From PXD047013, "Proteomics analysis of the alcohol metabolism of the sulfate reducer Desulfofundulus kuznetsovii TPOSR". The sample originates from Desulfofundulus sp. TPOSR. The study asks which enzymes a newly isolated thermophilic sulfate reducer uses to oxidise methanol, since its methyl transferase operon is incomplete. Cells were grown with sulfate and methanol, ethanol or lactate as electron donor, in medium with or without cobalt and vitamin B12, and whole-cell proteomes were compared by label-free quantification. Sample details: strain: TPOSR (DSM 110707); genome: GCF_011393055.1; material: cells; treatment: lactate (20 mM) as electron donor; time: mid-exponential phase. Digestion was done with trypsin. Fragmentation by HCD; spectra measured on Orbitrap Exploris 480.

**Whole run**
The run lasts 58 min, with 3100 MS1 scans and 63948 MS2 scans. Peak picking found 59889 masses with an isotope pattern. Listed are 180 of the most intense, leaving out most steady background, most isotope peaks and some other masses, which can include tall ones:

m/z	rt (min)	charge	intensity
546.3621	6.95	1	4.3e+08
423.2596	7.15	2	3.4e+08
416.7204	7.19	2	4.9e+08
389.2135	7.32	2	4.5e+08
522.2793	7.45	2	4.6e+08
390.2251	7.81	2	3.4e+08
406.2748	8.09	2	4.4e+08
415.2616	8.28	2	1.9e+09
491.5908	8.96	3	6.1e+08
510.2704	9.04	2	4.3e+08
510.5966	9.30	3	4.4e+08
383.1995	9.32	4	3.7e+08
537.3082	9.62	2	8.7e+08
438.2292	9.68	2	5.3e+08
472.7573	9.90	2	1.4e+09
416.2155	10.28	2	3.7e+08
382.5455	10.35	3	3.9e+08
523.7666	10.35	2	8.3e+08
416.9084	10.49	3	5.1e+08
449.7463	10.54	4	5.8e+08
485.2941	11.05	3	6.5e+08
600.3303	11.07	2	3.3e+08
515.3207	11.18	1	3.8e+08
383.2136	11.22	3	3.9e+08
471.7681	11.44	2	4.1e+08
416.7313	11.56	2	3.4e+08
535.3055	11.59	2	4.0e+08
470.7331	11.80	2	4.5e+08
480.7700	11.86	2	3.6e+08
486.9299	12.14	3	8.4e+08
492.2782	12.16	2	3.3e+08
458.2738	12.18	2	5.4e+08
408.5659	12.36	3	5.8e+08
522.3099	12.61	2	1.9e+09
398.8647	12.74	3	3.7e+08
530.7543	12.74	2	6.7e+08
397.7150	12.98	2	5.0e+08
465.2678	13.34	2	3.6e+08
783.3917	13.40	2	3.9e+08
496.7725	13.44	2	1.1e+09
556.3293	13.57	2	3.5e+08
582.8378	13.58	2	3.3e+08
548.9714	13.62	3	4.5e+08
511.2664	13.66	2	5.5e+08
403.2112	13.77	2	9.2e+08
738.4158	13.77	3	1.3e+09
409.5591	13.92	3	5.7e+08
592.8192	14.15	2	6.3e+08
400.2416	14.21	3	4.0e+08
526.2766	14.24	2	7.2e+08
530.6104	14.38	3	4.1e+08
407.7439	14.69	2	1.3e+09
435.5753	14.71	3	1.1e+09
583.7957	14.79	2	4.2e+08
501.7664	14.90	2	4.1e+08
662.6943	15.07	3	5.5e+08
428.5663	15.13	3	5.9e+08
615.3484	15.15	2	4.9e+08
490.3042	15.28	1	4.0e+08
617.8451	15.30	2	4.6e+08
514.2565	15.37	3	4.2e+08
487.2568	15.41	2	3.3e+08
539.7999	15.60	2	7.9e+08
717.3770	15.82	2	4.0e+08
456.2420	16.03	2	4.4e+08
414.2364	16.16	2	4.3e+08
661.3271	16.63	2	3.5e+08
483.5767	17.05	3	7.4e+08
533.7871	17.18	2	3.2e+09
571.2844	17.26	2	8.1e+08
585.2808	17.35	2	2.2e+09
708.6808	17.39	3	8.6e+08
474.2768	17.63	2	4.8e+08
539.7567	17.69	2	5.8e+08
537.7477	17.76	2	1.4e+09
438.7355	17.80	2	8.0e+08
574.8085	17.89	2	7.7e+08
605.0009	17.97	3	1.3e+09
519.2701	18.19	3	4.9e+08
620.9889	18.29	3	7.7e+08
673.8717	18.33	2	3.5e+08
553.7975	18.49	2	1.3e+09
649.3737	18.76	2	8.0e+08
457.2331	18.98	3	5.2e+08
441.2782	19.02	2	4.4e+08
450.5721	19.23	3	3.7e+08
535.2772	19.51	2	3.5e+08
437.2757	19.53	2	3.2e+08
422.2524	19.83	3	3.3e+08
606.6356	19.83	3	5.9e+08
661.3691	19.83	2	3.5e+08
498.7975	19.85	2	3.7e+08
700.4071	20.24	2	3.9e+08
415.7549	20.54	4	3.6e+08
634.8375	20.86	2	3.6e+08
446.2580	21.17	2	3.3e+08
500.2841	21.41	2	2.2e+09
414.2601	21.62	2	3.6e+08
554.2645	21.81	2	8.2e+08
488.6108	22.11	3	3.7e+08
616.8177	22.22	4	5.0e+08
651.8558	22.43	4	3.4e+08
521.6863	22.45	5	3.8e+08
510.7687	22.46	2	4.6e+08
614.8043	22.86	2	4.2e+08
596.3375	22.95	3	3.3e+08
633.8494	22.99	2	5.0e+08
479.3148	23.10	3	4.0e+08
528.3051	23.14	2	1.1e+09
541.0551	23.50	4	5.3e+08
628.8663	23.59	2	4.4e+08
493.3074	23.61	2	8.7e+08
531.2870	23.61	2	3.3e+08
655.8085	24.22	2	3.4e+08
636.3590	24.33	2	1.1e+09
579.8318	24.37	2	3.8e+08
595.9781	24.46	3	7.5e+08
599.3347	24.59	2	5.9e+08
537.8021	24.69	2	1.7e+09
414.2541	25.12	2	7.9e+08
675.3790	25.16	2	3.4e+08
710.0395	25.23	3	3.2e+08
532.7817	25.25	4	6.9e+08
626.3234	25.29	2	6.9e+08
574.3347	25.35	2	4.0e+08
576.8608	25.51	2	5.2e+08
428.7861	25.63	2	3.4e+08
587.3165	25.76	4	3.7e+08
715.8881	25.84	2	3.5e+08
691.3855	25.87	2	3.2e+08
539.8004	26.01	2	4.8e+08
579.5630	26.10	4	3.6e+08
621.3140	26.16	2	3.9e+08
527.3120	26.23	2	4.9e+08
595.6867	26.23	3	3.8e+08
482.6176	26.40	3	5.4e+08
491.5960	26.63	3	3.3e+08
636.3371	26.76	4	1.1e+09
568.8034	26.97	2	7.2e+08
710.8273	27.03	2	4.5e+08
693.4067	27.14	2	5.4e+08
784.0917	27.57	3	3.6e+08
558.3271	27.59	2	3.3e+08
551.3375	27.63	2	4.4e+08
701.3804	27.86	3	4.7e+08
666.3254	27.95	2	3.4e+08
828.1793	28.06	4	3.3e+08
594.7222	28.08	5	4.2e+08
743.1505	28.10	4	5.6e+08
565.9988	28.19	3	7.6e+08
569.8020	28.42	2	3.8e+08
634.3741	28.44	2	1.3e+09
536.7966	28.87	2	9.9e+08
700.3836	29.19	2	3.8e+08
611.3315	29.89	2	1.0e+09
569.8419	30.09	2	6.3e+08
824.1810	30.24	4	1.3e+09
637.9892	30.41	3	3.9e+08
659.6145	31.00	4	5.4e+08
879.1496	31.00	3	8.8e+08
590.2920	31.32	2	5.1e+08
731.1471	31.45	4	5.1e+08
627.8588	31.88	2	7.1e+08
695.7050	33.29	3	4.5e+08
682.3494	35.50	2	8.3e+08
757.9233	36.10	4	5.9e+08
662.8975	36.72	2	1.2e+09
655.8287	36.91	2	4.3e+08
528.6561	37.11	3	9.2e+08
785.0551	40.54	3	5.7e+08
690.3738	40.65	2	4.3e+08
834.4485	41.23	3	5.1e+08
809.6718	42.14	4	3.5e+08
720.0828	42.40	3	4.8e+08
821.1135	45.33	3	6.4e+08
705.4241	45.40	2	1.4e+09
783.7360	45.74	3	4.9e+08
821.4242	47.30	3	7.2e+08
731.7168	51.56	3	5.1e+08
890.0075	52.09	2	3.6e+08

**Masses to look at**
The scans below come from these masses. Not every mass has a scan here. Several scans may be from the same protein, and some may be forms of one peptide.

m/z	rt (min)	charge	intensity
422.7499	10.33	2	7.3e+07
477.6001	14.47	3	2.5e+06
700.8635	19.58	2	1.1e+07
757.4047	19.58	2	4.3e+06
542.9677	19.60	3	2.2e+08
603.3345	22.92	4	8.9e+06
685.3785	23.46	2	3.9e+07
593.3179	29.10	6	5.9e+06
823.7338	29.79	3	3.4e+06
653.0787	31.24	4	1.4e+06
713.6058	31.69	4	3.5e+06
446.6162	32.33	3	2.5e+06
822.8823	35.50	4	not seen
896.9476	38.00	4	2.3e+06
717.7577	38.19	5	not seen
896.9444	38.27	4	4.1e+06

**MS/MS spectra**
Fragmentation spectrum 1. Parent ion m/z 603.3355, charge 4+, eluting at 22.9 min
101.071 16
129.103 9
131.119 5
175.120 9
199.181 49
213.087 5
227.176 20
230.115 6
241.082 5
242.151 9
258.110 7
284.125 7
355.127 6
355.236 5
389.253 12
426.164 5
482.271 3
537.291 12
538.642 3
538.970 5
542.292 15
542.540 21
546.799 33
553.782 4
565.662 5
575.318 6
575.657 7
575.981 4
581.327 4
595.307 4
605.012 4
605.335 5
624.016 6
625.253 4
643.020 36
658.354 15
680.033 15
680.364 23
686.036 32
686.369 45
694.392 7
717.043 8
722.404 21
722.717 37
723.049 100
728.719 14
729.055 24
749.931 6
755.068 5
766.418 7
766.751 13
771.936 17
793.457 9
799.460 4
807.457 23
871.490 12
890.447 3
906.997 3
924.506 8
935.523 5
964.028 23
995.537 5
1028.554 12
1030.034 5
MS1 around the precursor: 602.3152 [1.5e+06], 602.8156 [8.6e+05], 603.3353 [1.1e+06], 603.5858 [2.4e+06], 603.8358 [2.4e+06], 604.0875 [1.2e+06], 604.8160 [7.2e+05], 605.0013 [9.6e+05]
Ranking:
#1 ILQEGGAQAVKLE(me)GGQE(me)VADTIR: very low
#2 ILQEGGAQAVKLEGGQE(me)VAD(me)TIR: very low
#3 ILQEGGAQAVK(me)LE(me)GGQEVADTIR: very low
#4 ILQEGGAQAVK(me)LEGGQE(me)VADTIR: very low
The peaks do not settle the modification site.
Source protein: 3-methyl-2-oxobutanoate hydroxymethyltransferase (panB, A0A1M6DZG1, Desulfofundulus thermosubterraneus), if the peptide is right
Fragment assignments (top candidate): imm. Q = 101.071; y1+ = 175.120; a2+ = 199.181; b2+ = 227.176; internal E(me)GG = 258.110; b3+ = 355.236; y3+ = 389.253; y15+++ = 538.642; y5+ = 575.318; y16+++ = 581.327; y17+++ = 605.012; y18+++ = 624.016; y19+++ = 643.020; y12++ = 658.354; y20+++ = 686.036; y20+++ iso1 = 686.369; y13++ = 722.404; y21+++ = 728.719; y21+++ iso1 = 729.055; y22+++ = 766.418; y22+++ iso1 = 766.751; y14++ = 771.936; y15++ = 807.457; y16++ = 871.490; y17++ = 906.997; y18++ = 935.523; y19++ = 964.028; y20++ = 1028.554

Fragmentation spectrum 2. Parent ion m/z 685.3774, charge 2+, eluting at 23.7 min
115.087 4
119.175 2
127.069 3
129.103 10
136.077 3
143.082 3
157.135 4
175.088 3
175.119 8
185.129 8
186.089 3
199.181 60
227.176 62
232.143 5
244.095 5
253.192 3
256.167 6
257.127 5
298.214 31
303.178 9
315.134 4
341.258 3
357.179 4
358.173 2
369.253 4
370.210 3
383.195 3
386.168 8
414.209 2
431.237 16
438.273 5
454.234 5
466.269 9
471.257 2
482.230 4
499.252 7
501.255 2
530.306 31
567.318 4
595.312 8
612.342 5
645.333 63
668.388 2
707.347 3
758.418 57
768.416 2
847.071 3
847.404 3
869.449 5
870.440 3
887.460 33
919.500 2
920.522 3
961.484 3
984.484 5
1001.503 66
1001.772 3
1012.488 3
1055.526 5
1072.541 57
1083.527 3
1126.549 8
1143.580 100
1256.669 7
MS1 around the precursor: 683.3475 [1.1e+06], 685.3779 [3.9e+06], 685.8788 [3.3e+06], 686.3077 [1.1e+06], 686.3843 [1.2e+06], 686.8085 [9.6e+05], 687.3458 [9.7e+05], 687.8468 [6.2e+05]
Ranking:
#1 ILAANEIDVQAGR: very high
Source protein: Gamma-glutamyl phosphate reductase (proA, A0A1M6FHS5, Desulfofundulus thermosubterraneus)
Fragment assignments: internal AA-CO = 115.087; internal AA = 143.082; internal LA-CO = 157.135; y1+ = 175.119; internal LA = 185.129; internal AN = 186.089; a2+ = 199.181; b2+ = 227.176; y2+ = 232.143; internal NE = 244.095; internal LAA = 256.167; internal AAN = 257.127; b3+ = 298.214; y3+ = 303.178; a4+ = 341.258; internal NEI = 357.179; b4+ = 369.253; internal LAAN = 370.210; internal AANE = 386.168; y4-NH3+ = 414.209; y4+ = 431.237; b5-NH3+ = 466.269; y9++ = 501.255; y5+ = 530.306; b6-NH3+ = 595.312; b6+ = 612.342; y6+ = 645.333; y7+ = 758.418; y8-H2O+ = 869.449; y8-NH3+ = 870.440; y8+ = 887.460; y9-NH3+ = 984.484; y9+ = 1001.503; y10+ = 1072.541; y11-NH3+ = 1126.549; y11+ = 1143.580; y12+ = 1256.669

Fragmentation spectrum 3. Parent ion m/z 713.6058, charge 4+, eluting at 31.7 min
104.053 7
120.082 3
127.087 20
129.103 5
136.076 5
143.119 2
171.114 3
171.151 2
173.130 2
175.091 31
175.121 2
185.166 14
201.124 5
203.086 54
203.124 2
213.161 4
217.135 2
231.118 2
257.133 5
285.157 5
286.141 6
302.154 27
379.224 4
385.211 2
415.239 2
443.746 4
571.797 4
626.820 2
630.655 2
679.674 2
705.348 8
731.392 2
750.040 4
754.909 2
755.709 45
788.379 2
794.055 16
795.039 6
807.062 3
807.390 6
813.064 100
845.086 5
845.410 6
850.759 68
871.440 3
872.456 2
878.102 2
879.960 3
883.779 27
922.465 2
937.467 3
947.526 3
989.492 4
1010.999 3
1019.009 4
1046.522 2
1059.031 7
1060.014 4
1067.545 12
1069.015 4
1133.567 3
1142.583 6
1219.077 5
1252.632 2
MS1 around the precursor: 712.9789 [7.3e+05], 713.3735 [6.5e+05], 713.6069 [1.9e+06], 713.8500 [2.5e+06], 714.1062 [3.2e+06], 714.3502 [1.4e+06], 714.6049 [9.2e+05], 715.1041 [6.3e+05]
Ranking:
#1 AMVIGDMPFMSYHISREEALRNAGR: very high
Source protein: 3-methyl-2-oxobutanoate hydroxymethyltransferase (panB, A0A1M6DZG1, Desulfofundulus thermosubterraneus)
Fragment assignments: imm. M = 104.053; imm. F = 120.082; imm. Y = 136.076; internal IG-CO = 143.119; internal IG = 171.114; internal IS-CO = 173.130; a2+ = 175.091; y1+ = 175.121; internal VI-CO = 185.166; internal IS = 201.124; b2+ = 203.086; internal MV-CO = 203.124; internal VI = 213.161; internal MV = 231.118; internal IGD = 286.141; b3+ = 302.154; y7++ = 379.224; internal VIGD = 385.211; b4+ = 415.239; y8++ = 443.746; y16+++ = 630.655; y17+++ = 679.674; y13++ = 754.909; y19+++ = 755.709; y20+++ = 794.055; y21+++ = 813.064; y22+++ = 850.759; y15-NH3++ = 871.440; y15++ = 879.960; y23+++ = 883.779; y17++ = 1019.009; y18-NH3++ = 1059.031; y18++ = 1067.545; y21++ = 1219.077

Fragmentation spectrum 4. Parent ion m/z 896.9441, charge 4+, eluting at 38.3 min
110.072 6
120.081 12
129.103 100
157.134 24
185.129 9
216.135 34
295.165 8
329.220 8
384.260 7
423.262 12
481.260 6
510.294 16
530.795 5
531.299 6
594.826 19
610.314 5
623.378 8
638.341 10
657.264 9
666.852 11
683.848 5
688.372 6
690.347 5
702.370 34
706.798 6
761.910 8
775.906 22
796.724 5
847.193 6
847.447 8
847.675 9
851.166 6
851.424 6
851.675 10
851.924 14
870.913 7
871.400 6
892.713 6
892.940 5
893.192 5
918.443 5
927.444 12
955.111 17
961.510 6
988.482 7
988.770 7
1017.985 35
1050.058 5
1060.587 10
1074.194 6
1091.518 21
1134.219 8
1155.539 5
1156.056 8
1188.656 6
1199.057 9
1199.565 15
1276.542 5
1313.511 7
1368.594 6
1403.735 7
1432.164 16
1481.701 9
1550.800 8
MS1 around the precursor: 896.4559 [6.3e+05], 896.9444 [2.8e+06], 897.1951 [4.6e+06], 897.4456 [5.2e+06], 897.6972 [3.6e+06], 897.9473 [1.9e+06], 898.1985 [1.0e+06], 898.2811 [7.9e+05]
Ranking:
#1 ALKAYREEVQSGAFPGPEHGFDMSEEVLSKLY: high
Source protein: 3-methyl-2-oxobutanoate hydroxymethyltransferase (panB, A0A1M6DZG1, Desulfofundulus thermosubterraneus)
Fragment assignments: imm. H = 110.072; imm. F = 120.081; a2+ = 157.134; b2+ = 185.129; internal SK = 216.135; y2+ = 295.165; internal LSK = 329.220; b4+ = 384.260; y3+ = 423.262; b8++ = 481.260; y4+ = 510.294; b9++ = 530.795; b9++ iso1 = 531.299; b10++ = 594.826; y5+ = 623.378; b11++ = 638.341; b12++ = 666.852; b13++ = 702.370; b14++ = 775.906; y25+++ = 918.443; b26+++ = 955.111; b8+ = 961.510; y18++ = 1017.985; b9+ = 1060.587; y19++ = 1091.518; y30+++ = 1134.219; y21++ = 1155.539; b10+ = 1188.656; y22++ = 1199.057; y22++ iso1 = 1199.565; b13+ = 1403.735; b26++ = 1432.164; b27++ = 1481.701; b14+ = 1550.800

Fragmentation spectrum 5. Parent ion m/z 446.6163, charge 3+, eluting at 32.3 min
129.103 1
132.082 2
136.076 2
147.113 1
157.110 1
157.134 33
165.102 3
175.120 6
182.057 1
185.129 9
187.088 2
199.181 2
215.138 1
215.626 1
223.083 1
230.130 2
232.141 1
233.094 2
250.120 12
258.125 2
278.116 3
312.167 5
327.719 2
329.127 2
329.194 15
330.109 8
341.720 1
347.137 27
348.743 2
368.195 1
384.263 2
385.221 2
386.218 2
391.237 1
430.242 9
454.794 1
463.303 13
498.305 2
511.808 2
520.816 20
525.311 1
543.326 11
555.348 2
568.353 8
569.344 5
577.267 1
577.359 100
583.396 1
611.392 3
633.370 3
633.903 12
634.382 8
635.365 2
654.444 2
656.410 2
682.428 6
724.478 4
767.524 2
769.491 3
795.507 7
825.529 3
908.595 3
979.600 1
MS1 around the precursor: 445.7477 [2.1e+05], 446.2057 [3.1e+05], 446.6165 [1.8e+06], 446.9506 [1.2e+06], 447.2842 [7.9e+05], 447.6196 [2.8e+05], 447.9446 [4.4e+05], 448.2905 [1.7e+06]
Ranking:
#1 ALIDRLLLTPGR: very high
Source protein: Gamma-glutamyl phosphate reductase (proA, A0A1M6FHS5, Desulfofundulus thermosubterraneus)
Fragment assignments: y1-H2O+ = 157.110; a2+ = 157.134; y3++ = 165.102; y1+ = 175.120; b2+ = 185.129; internal LT = 215.138; y4++ = 215.626; y2+ = 232.141; y3-NH3+ = 312.167; y3+ = 329.194; b6++ = 341.720; internal IDR = 385.221; y4+ = 430.242; y8++ = 463.303; internal LIDR = 498.305; y9-H2O++ = 511.808; y9++ = 520.816; y5-H2O+ = 525.311; y5+ = 543.326; y10-H2O++ = 568.353; b5+ = 569.344; y10++ = 577.359; y11++ = 633.903; y6+ = 656.410; b6+ = 682.428; y7+ = 769.491; b7+ = 795.507; b8+ = 908.595

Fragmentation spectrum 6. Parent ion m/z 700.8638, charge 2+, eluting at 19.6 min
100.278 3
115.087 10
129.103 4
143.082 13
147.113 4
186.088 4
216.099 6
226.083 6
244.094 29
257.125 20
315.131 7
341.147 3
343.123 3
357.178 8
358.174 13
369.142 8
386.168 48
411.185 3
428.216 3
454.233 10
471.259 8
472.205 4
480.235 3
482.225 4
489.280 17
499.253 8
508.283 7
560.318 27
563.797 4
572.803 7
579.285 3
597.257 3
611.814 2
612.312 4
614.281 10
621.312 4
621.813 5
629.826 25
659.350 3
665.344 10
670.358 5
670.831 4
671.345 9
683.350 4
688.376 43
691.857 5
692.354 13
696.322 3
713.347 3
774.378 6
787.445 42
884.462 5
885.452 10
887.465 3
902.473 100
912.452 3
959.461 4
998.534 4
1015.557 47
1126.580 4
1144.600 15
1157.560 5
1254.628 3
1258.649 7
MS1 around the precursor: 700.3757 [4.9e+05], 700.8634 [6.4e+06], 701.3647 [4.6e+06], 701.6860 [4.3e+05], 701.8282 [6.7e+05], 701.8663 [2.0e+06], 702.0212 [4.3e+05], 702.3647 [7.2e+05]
Ranking:
#1 AANEIDVQAGREK: very high
Source protein: Gamma-glutamyl phosphate reductase (proA, A0A1M6FHS5, Desulfofundulus thermosubterraneus)
Fragment assignments: a2+ = 115.087; y1-H2O+ = 129.103; b2+ = 143.082; y1+ = 147.113; internal AN = 186.088; internal NE-CO = 216.099; internal NE-H2O = 226.083; internal NE = 244.094; b3+ = 257.125; internal ANE = 315.131; internal NEI = 357.178; a4+ = 358.174; b4-NH3+ = 369.142; b4+ = 386.168; internal ANEI = 428.216; a5+ = 471.259; internal NEID = 472.205; b5-NH3+ = 482.225; y4+ = 489.280; b5+ = 499.253; y9++ = 508.283; y5+ = 560.318; y10-H2O++ = 563.797; y10++ = 572.803; b6-NH3+ = 597.257; b6+ = 614.281; y11-NH3++ = 621.312; y11-NH3++ iso1 = 621.813; y11++ = 629.826; y12++ = 665.344; y6-NH3+ = 671.345; y6+ = 688.376; parent-H2O++ = 691.857; parent-NH3++ = 692.354; b7-NH3+ = 696.322; b7+ = 713.347; y7+ = 787.445; y8-H2O+ = 884.462; y8-NH3+ = 885.452; y8+ = 902.473; b9+ = 912.452; y9-NH3+ = 998.534; y9+ = 1015.557; y10-H2O+ = 1126.580; y10+ = 1144.600; y11+ = 1258.649

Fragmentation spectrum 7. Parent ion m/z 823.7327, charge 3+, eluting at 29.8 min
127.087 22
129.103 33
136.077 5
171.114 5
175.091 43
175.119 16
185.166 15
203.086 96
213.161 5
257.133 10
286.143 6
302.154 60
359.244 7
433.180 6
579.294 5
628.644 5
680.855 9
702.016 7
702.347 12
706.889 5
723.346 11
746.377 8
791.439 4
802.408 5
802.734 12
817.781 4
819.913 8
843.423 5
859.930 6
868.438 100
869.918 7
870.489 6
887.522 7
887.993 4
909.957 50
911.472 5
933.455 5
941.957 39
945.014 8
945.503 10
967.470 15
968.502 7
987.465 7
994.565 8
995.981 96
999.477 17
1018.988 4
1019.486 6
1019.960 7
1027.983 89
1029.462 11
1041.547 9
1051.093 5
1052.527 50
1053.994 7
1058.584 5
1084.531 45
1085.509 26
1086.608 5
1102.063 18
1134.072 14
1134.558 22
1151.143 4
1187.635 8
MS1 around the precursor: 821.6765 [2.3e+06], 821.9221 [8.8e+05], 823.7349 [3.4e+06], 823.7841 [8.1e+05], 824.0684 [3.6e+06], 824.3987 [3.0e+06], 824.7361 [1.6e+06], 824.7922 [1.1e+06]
Compared with scan 3, the neutral mass is about 382.22 Da lighter. Shared peaks include scan 3's b2+, b3+ and y1+. Shifted by that mass, divided by the ion's charge: that scan's y21++ to 1027.983 (y17++ here).
Ranking:
#1 AMVIGDM(ox)PFMSYHISREEALR: very high
Source protein: 3-methyl-2-oxobutanoate hydroxymethyltransferase (panB, A0A1M6DZG1, Desulfofundulus thermosubterraneus)
Fragment assignments: imm. Y = 136.077; internal IG = 171.114; a2+ = 175.091; y1+ = 175.119; internal VI-CO = 185.166; b2+ = 203.086; internal VI = 213.161; internal IGD = 286.143; b3+ = 302.154; y3+ = 359.244; internal IGDM(ox) = 433.180; y11++ = 680.855; y12++ = 746.377; parent-CH4SO+++ = 802.408; y13++ = 819.913; y14-NH3++ = 859.930; y14++ = 868.438; y15-CH4SO++ = 909.957; y15-NH3++ = 933.455; y15++ = 941.957; y16-CH4SO++ = 967.470; y17-CH4SO++ = 995.981; y16++ = 999.477; y17-H2O++ = 1018.988; y17-H2O++ iso1 = 1019.486; y17++ = 1027.983; y18-CH4SO++ = 1052.527; y18++ = 1084.531; y19-CH4SO++ = 1102.063; y19++ = 1134.072

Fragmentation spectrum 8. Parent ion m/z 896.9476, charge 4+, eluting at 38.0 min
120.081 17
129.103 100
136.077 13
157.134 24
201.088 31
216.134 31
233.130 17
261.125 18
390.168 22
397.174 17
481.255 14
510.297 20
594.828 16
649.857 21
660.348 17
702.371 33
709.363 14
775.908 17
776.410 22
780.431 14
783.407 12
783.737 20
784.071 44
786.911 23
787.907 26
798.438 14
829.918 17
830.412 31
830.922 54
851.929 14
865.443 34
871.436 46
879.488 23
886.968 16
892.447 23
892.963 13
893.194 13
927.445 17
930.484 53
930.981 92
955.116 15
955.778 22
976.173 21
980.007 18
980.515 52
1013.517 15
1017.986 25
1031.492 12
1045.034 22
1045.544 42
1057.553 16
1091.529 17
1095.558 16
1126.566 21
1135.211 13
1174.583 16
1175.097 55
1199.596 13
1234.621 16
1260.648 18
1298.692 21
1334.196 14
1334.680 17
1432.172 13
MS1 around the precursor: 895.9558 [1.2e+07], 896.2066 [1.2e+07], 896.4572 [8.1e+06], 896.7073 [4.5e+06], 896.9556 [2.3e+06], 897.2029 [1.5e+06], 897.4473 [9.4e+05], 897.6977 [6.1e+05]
The same precursor as scan 4 and at about the same time. The peaks in common include that scan's b10++, b13++, b14++, b26++, b26+++, y4+, y18++ and y19++.
Ranking:
#1 ALKAYREEVQSGAFPGPEHGFDMSEEVLSKLY: high
Source protein: 3-methyl-2-oxobutanoate hydroxymethyltransferase (panB, A0A1M6DZG1, Desulfofundulus thermosubterraneus)
Fragment assignments: imm. F = 120.081; imm. Y = 136.077; a2+ = 157.134; b8++ = 481.255; y4+ = 510.297; b10++ = 594.828; b13++ = 702.371; b14++ = 775.908; b14++ iso1 = 776.410; parent-H2O++++ = 892.447; b17-NH3++ = 892.963; b26+++ = 955.116; y8+ = 980.515; y18++ = 1017.986; y19++ = 1091.529; b31+++ = 1135.211; b26++ = 1432.172

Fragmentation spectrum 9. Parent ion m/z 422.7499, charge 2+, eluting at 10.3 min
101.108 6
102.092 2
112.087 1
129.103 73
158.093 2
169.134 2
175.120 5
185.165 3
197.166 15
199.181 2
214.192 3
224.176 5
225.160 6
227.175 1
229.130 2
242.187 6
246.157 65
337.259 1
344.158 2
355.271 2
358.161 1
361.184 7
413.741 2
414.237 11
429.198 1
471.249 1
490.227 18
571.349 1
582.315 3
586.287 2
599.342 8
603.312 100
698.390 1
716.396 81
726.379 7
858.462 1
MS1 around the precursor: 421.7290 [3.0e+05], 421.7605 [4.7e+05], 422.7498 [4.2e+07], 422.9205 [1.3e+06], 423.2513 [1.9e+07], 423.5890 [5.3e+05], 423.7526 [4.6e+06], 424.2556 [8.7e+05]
Ranking:
#1 KLLEDAR: very high
Source protein: 3-methyl-2-oxobutanoate hydroxymethyltransferase (panB, A0A1M6DZG1, Desulfofundulus thermosubterraneus)
Fragment assignments: a1+ = 101.108; imm. R-NH3 = 112.087; y1-NH3+ = 158.093; y1+ = 175.120; internal LL-CO = 199.181; a2+ = 214.192; b2-H2O+ = 224.176; b2-NH3+ = 225.160; internal LL = 227.175; y2-NH3+ = 229.130; b2+ = 242.187; y2+ = 246.157; b3-H2O+ = 337.259; y3-NH3+ = 344.158; b3+ = 355.271; internal LED = 358.161; y3+ = 361.184; parent-H2O++ = 413.741; parent-NH3++ = 414.237; internal LEDA = 429.198; internal LLED = 471.249; y4+ = 490.227; a5+ = 571.349; b5-NH3+ = 582.315; y5-NH3+ = 586.287; b5+ = 599.342; y5+ = 603.312; y6-H2O+ = 698.390; y6+ = 716.396

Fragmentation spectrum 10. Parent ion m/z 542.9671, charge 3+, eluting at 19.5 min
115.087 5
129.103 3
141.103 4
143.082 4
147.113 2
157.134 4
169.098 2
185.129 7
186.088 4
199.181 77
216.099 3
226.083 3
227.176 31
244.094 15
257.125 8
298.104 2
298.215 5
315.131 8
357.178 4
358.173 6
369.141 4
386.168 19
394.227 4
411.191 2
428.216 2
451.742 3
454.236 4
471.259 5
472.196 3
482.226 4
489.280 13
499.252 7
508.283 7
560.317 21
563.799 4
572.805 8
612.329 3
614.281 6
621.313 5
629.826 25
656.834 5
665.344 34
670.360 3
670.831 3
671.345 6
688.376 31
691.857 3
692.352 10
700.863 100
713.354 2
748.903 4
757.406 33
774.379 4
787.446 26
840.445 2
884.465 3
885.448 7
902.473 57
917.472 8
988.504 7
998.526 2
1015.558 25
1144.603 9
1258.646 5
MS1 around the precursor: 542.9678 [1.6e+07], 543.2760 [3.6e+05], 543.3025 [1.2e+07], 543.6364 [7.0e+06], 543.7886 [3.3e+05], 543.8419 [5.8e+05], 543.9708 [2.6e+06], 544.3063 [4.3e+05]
Compared with scan 6, the neutral mass is about 226.17 Da heavier. The two peak together, so the shorter may have broken off the longer in the ion source. Shared peaks include scan 6's y8+, y9+, y9++, y10+, y10++, y11+, y11++ and y12++. Moved by the same mass: that scan's b6+ to 840.445 (b8+ here).
Ranking:
#1 ILAANEIDVQAGREK: very high
Source protein: Gamma-glutamyl phosphate reductase (proA, A0A1M6FHS5, Desulfofundulus thermosubterraneus)
Fragment assignments: internal AA-CO = 115.087; y1-H2O+ = 129.103; internal AA = 143.082; y1+ = 147.113; internal LA-CO = 157.134; internal LA = 185.129; internal AN = 186.088; a2+ = 199.181; internal NE-CO = 216.099; internal NE-H2O = 226.083; b2+ = 227.176; internal NE = 244.094; internal AAN = 257.125; b3+ = 298.215; internal ANE = 315.131; internal NEI = 357.178; internal AANE = 386.168; y7++ = 394.227; internal ANEI = 428.216; y8++ = 451.742; y4+ = 489.280; y9++ = 508.283; y5+ = 560.317; y10-H2O++ = 563.799; y10++ = 572.805; y11-NH3++ = 621.313; y11++ = 629.826; y12-NH3++ = 656.834; y12++ = 665.344; y6-H2O+ = 670.360; y6-NH3+ = 671.345; y6+ = 688.376; y13-H2O++ = 691.857; y13-NH3++ = 692.352; y13++ = 700.863; y14++ = 757.406; y7+ = 787.446; b8+ = 840.445; y8-H2O+ = 884.465; y8-NH3+ = 885.448; y8+ = 902.473; y9-NH3+ = 998.526; y9+ = 1015.558; y10+ = 1144.603; y11+ = 1258.646

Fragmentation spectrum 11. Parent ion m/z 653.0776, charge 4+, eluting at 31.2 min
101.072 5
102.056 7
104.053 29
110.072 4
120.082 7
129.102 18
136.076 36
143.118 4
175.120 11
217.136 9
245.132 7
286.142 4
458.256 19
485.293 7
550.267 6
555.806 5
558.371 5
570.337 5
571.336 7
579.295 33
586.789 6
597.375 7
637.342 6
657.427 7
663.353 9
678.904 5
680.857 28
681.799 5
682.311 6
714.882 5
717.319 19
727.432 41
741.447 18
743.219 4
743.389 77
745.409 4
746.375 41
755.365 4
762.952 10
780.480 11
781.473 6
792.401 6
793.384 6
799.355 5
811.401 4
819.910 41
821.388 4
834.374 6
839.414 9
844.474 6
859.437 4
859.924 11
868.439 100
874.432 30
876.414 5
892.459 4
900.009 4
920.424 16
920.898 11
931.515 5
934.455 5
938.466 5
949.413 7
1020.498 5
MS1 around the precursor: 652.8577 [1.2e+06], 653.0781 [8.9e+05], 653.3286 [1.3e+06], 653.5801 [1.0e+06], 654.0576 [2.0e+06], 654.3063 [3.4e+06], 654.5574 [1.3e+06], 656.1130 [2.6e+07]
Compared with scan 7, this peptide measures about 140.11 Da heavier. The peaks in common include scan 7's y1+, y11++, y12++, y13++ and y14++.
Ranking:
#1 RAMVIGDMPFMSYHISREEALR: high
Source protein: 3-methyl-2-oxobutanoate hydroxymethyltransferase (panB, A0A1M6DZG1, Desulfofundulus thermosubterraneus)
Fragment assignments: imm. E = 102.056; imm. M = 104.053; imm. H = 110.072; imm. F = 120.082; imm. Y = 136.076; y1+ = 175.120; internal PF-CO = 217.136; internal PF = 245.132; internal IGD = 286.142; b4+ = 458.256; y9++ = 555.806; b5+ = 571.336; y14+++ = 579.295; y10++ = 637.342; y11++ = 680.857; b7+ = 743.389; y12++ = 746.375; y13-NH3++ = 811.401; y13++ = 819.910; y14-H2O++ = 859.437; y14-NH3++ = 859.924; y14++ = 868.439; b8+ = 874.432

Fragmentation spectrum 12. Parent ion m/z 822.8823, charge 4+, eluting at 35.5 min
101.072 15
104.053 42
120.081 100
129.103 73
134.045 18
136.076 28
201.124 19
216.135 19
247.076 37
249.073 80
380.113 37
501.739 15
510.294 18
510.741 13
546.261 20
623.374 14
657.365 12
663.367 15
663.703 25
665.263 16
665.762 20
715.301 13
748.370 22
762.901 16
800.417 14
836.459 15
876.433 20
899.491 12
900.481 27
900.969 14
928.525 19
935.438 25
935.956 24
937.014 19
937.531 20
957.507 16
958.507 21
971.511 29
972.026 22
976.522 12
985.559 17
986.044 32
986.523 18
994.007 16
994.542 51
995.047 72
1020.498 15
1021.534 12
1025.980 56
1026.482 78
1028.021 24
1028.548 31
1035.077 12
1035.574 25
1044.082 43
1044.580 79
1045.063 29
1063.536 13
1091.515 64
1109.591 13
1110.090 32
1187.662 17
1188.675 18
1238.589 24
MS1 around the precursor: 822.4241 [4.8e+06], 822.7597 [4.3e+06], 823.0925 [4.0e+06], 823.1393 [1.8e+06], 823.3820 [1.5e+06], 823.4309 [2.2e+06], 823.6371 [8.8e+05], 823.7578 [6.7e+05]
Ranking:
#1 AYREEVQSGAFPGPEHGFDM(ox)SEEVLSKLY: high
Source protein: 3-methyl-2-oxobutanoate hydroxymethyltransferase (panB, A0A1M6DZG1, Desulfofundulus thermosubterraneus)
Fragment assignments: imm. Q = 101.072; imm. M = 104.053; imm. F = 120.081; imm. Y = 136.076; b9-H2O++ = 501.739; y4+ = 510.294; b9++ = 510.741; b10++ = 546.261; y5+ = 623.374; b6+ = 748.370; b7+ = 876.433; y18++ = 1025.980; y18++ iso1 = 1026.482; b10+ = 1091.515; b11+ = 1238.589

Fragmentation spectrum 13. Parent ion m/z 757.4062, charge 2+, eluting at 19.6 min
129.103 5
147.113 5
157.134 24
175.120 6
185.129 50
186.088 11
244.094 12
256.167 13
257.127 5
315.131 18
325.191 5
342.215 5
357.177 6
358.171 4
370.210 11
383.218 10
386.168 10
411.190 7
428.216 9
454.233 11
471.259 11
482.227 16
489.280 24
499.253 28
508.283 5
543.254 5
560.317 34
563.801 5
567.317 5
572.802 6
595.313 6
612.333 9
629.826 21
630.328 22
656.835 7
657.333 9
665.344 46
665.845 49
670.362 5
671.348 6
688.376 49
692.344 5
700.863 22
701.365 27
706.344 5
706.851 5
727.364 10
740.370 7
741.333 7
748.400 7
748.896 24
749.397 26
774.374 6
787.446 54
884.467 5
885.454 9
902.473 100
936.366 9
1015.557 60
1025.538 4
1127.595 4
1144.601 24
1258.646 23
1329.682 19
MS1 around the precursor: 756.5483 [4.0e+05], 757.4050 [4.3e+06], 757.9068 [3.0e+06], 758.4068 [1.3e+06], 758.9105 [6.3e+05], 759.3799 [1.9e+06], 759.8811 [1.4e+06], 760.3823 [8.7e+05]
Against scan 10, the neutral mass is about 113.08 Da lighter. The two peak together, so the shorter may have broken off the longer in the ion source. Shared peaks include that scan's y9+, y9++, y10+, y10++, y11+, y11++, y12++ and y13++. Moved by the same mass: scan 10's b3+ to 185.129 (b2+ here), b8+ to 727.364 (b7+ here).
Ranking:
#1 LAANEIDVQAGREK: very high
Source protein: Gamma-glutamyl phosphate reductase (proA, A0A1M6FHS5, Desulfofundulus thermosubterraneus)
Fragment assignments: y1-H2O+ = 129.103; y1+ = 147.113; a2+ = 157.134; b2+ = 185.129; internal AN = 186.088; internal NE = 244.094; b3+ = 256.167; internal AAN = 257.127; internal ANE = 315.131; a4+ = 342.215; internal NEI = 357.177; b4+ = 370.210; internal AANE = 386.168; internal ANEI = 428.216; a5+ = 471.259; b5-NH3+ = 482.227; y4+ = 489.280; b5+ = 499.253; y9++ = 508.283; y5+ = 560.317; y10-H2O++ = 563.801; y10++ = 572.802; b6-NH3+ = 595.313; b6+ = 612.333; y11++ = 629.826; y11++ iso1 = 630.328; y12-NH3++ = 656.835; y12-NH3++ iso1 = 657.333; y12++ = 665.344; y12++ iso1 = 665.845; y6-H2O+ = 670.362; y6-NH3+ = 671.348; y6+ = 688.376; y13-NH3++ = 692.344; y13++ = 700.863; y13++ iso1 = 701.365; b7+ = 727.364; parent-H2O++ = 748.400; parent-NH3++ = 748.896; parent-NH3++ iso1 = 749.397; y7+ = 787.446; y8-H2O+ = 884.467; y8-NH3+ = 885.454; y8+ = 902.473; y9+ = 1015.557; b10+ = 1025.538; y10+ = 1144.601; y11+ = 1258.646; y12+ = 1329.682

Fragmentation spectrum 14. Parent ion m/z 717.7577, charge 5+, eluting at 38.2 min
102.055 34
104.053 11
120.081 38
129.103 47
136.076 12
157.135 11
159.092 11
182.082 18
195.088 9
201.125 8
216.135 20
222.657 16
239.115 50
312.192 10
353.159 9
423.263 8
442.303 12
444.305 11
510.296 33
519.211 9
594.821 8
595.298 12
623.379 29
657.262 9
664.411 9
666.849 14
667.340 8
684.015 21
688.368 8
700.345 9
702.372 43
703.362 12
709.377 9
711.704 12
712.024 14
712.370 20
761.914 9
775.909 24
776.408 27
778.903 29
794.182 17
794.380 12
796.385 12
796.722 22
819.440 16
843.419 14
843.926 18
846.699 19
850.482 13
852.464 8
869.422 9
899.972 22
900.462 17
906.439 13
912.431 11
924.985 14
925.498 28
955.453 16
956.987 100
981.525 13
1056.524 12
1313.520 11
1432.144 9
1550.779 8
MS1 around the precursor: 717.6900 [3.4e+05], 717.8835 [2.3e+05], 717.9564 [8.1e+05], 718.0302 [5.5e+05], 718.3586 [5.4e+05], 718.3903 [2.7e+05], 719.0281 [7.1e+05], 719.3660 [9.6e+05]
Same neutral mass as scan 4, at another charge and at about the same time. Recurring here: that scan's b12++, b13++, b14+, b14++, b26++, y3+, y4+ and y5+.
Ranking:
#1 ALKAYREEVQSGAFPGPEHGFDMSEEVLSKLY: high
Source protein: 3-methyl-2-oxobutanoate hydroxymethyltransferase (panB, A0A1M6DZG1, Desulfofundulus thermosubterraneus)
Fragment assignments: imm. E = 102.055; imm. M = 104.053; imm. F = 120.081; imm. Y = 136.076; a2+ = 157.135; y1+ = 182.082; y5++ = 312.192; y3+ = 423.263; internal LSKL = 442.303; y4+ = 510.296; b10++ = 594.821; y5+ = 623.379; b12++ = 666.849; b13++ = 702.372; b14++ = 775.909; b14++ iso1 = 776.408; b22+++ = 796.385; b22+++ iso1 = 796.722; b16-H2O++ = 843.926; b18-H2O++ = 956.987; b26++ = 1432.144; b14+ = 1550.779

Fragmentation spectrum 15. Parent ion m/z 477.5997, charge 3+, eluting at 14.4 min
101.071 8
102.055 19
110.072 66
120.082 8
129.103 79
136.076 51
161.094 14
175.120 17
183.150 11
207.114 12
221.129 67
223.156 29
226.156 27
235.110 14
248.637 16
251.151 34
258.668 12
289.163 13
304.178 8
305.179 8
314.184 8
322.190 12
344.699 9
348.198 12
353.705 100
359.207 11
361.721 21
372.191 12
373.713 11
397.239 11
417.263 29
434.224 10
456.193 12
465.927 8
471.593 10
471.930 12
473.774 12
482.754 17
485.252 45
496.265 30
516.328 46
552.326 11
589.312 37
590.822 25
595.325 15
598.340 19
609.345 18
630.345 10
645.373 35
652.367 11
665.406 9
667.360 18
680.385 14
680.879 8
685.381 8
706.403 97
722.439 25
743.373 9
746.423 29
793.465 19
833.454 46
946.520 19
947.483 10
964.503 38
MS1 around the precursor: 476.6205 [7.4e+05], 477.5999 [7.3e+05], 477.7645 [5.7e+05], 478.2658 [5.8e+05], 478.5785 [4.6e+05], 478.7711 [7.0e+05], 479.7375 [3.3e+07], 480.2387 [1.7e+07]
Ranking:
#1 HLAYLSTEVKNR: very high
Source protein: Gamma-glutamyl phosphate reductase (proA, A0A1M6FHS5, Desulfofundulus thermosubterraneus)
Fragment assignments: imm. E = 102.055; imm. H = 110.072; imm. Y = 136.076; y1+ = 175.120; internal AY-CO = 207.114; a2+ = 223.156; internal AY = 235.110; b2+ = 251.151; y4++ = 258.668; y2+ = 289.163; b3-H2O+ = 304.178; y5-H2O++ = 314.184; b3+ = 322.190; y6++ = 373.713; y3+ = 417.263; parent-H2O+++ = 471.593; parent-NH3+++ = 471.930; y8++ = 473.774; b4+ = 485.252; y4+ = 516.328; y10++ = 590.822; b5+ = 598.340; y5+ = 645.373; b6-H2O+ = 667.360; b6+ = 685.381; y6+ = 746.423; y7+ = 833.454

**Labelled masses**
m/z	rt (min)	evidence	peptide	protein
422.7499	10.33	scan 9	KLLEDAR	panB
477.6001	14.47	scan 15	HLAYLSTEVKNR	proA
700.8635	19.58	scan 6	AANEIDVQAGREK	proA
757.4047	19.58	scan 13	LAANEIDVQAGREK	proA
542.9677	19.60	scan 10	ILAANEIDVQAGREK	proA
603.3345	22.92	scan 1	ILQEGGAQAVKLE(me)GGQE(me)VADTIR (only a guess)	panB, if the peptide is right
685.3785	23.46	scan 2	ILAANEIDVQAGR	proA
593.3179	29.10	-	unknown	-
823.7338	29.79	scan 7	AMVIGDM(ox)PFMSYHISREEALR	panB
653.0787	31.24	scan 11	RAMVIGDMPFMSYHISREEALR	panB
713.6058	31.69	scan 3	AMVIGDMPFMSYHISREEALRNAGR	panB
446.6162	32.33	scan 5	ALIDRLLLTPGR	proA
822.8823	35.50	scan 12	AYREEVQSGAFPGPEHGFDM(ox)SEEVLSKLY	panB
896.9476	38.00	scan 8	ALKAYREEVQSGAFPGPEHGFDMSEEVLSKLY	panB
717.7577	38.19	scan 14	ALKAYREEVQSGAFPGPEHGFDMSEEVLSKLY	panB
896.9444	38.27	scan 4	ALKAYREEVQSGAFPGPEHGFDMSEEVLSKLY	panB

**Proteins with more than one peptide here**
- Scans 2, 5, 6, 10, 13 and 15: 6 peptides of Gamma-glutamyl phosphate reductase (proA, A0A1M6FHS5, Desulfofundulus thermosubterraneus). These scans cover residues 22-33, 49-63 and 68-79 of its 420 residues.
- Scans 3, 4, 7, 8, 9, 11, 12 and 14: 6 peptides of 3-methyl-2-oxobutanoate hydroxymethyltransferase (panB, A0A1M6DZG1, Desulfofundulus thermosubterraneus). These scans cover residues 80-105, 166-172 and 247-278 of its 278 residues. Scan 1 may belong here too.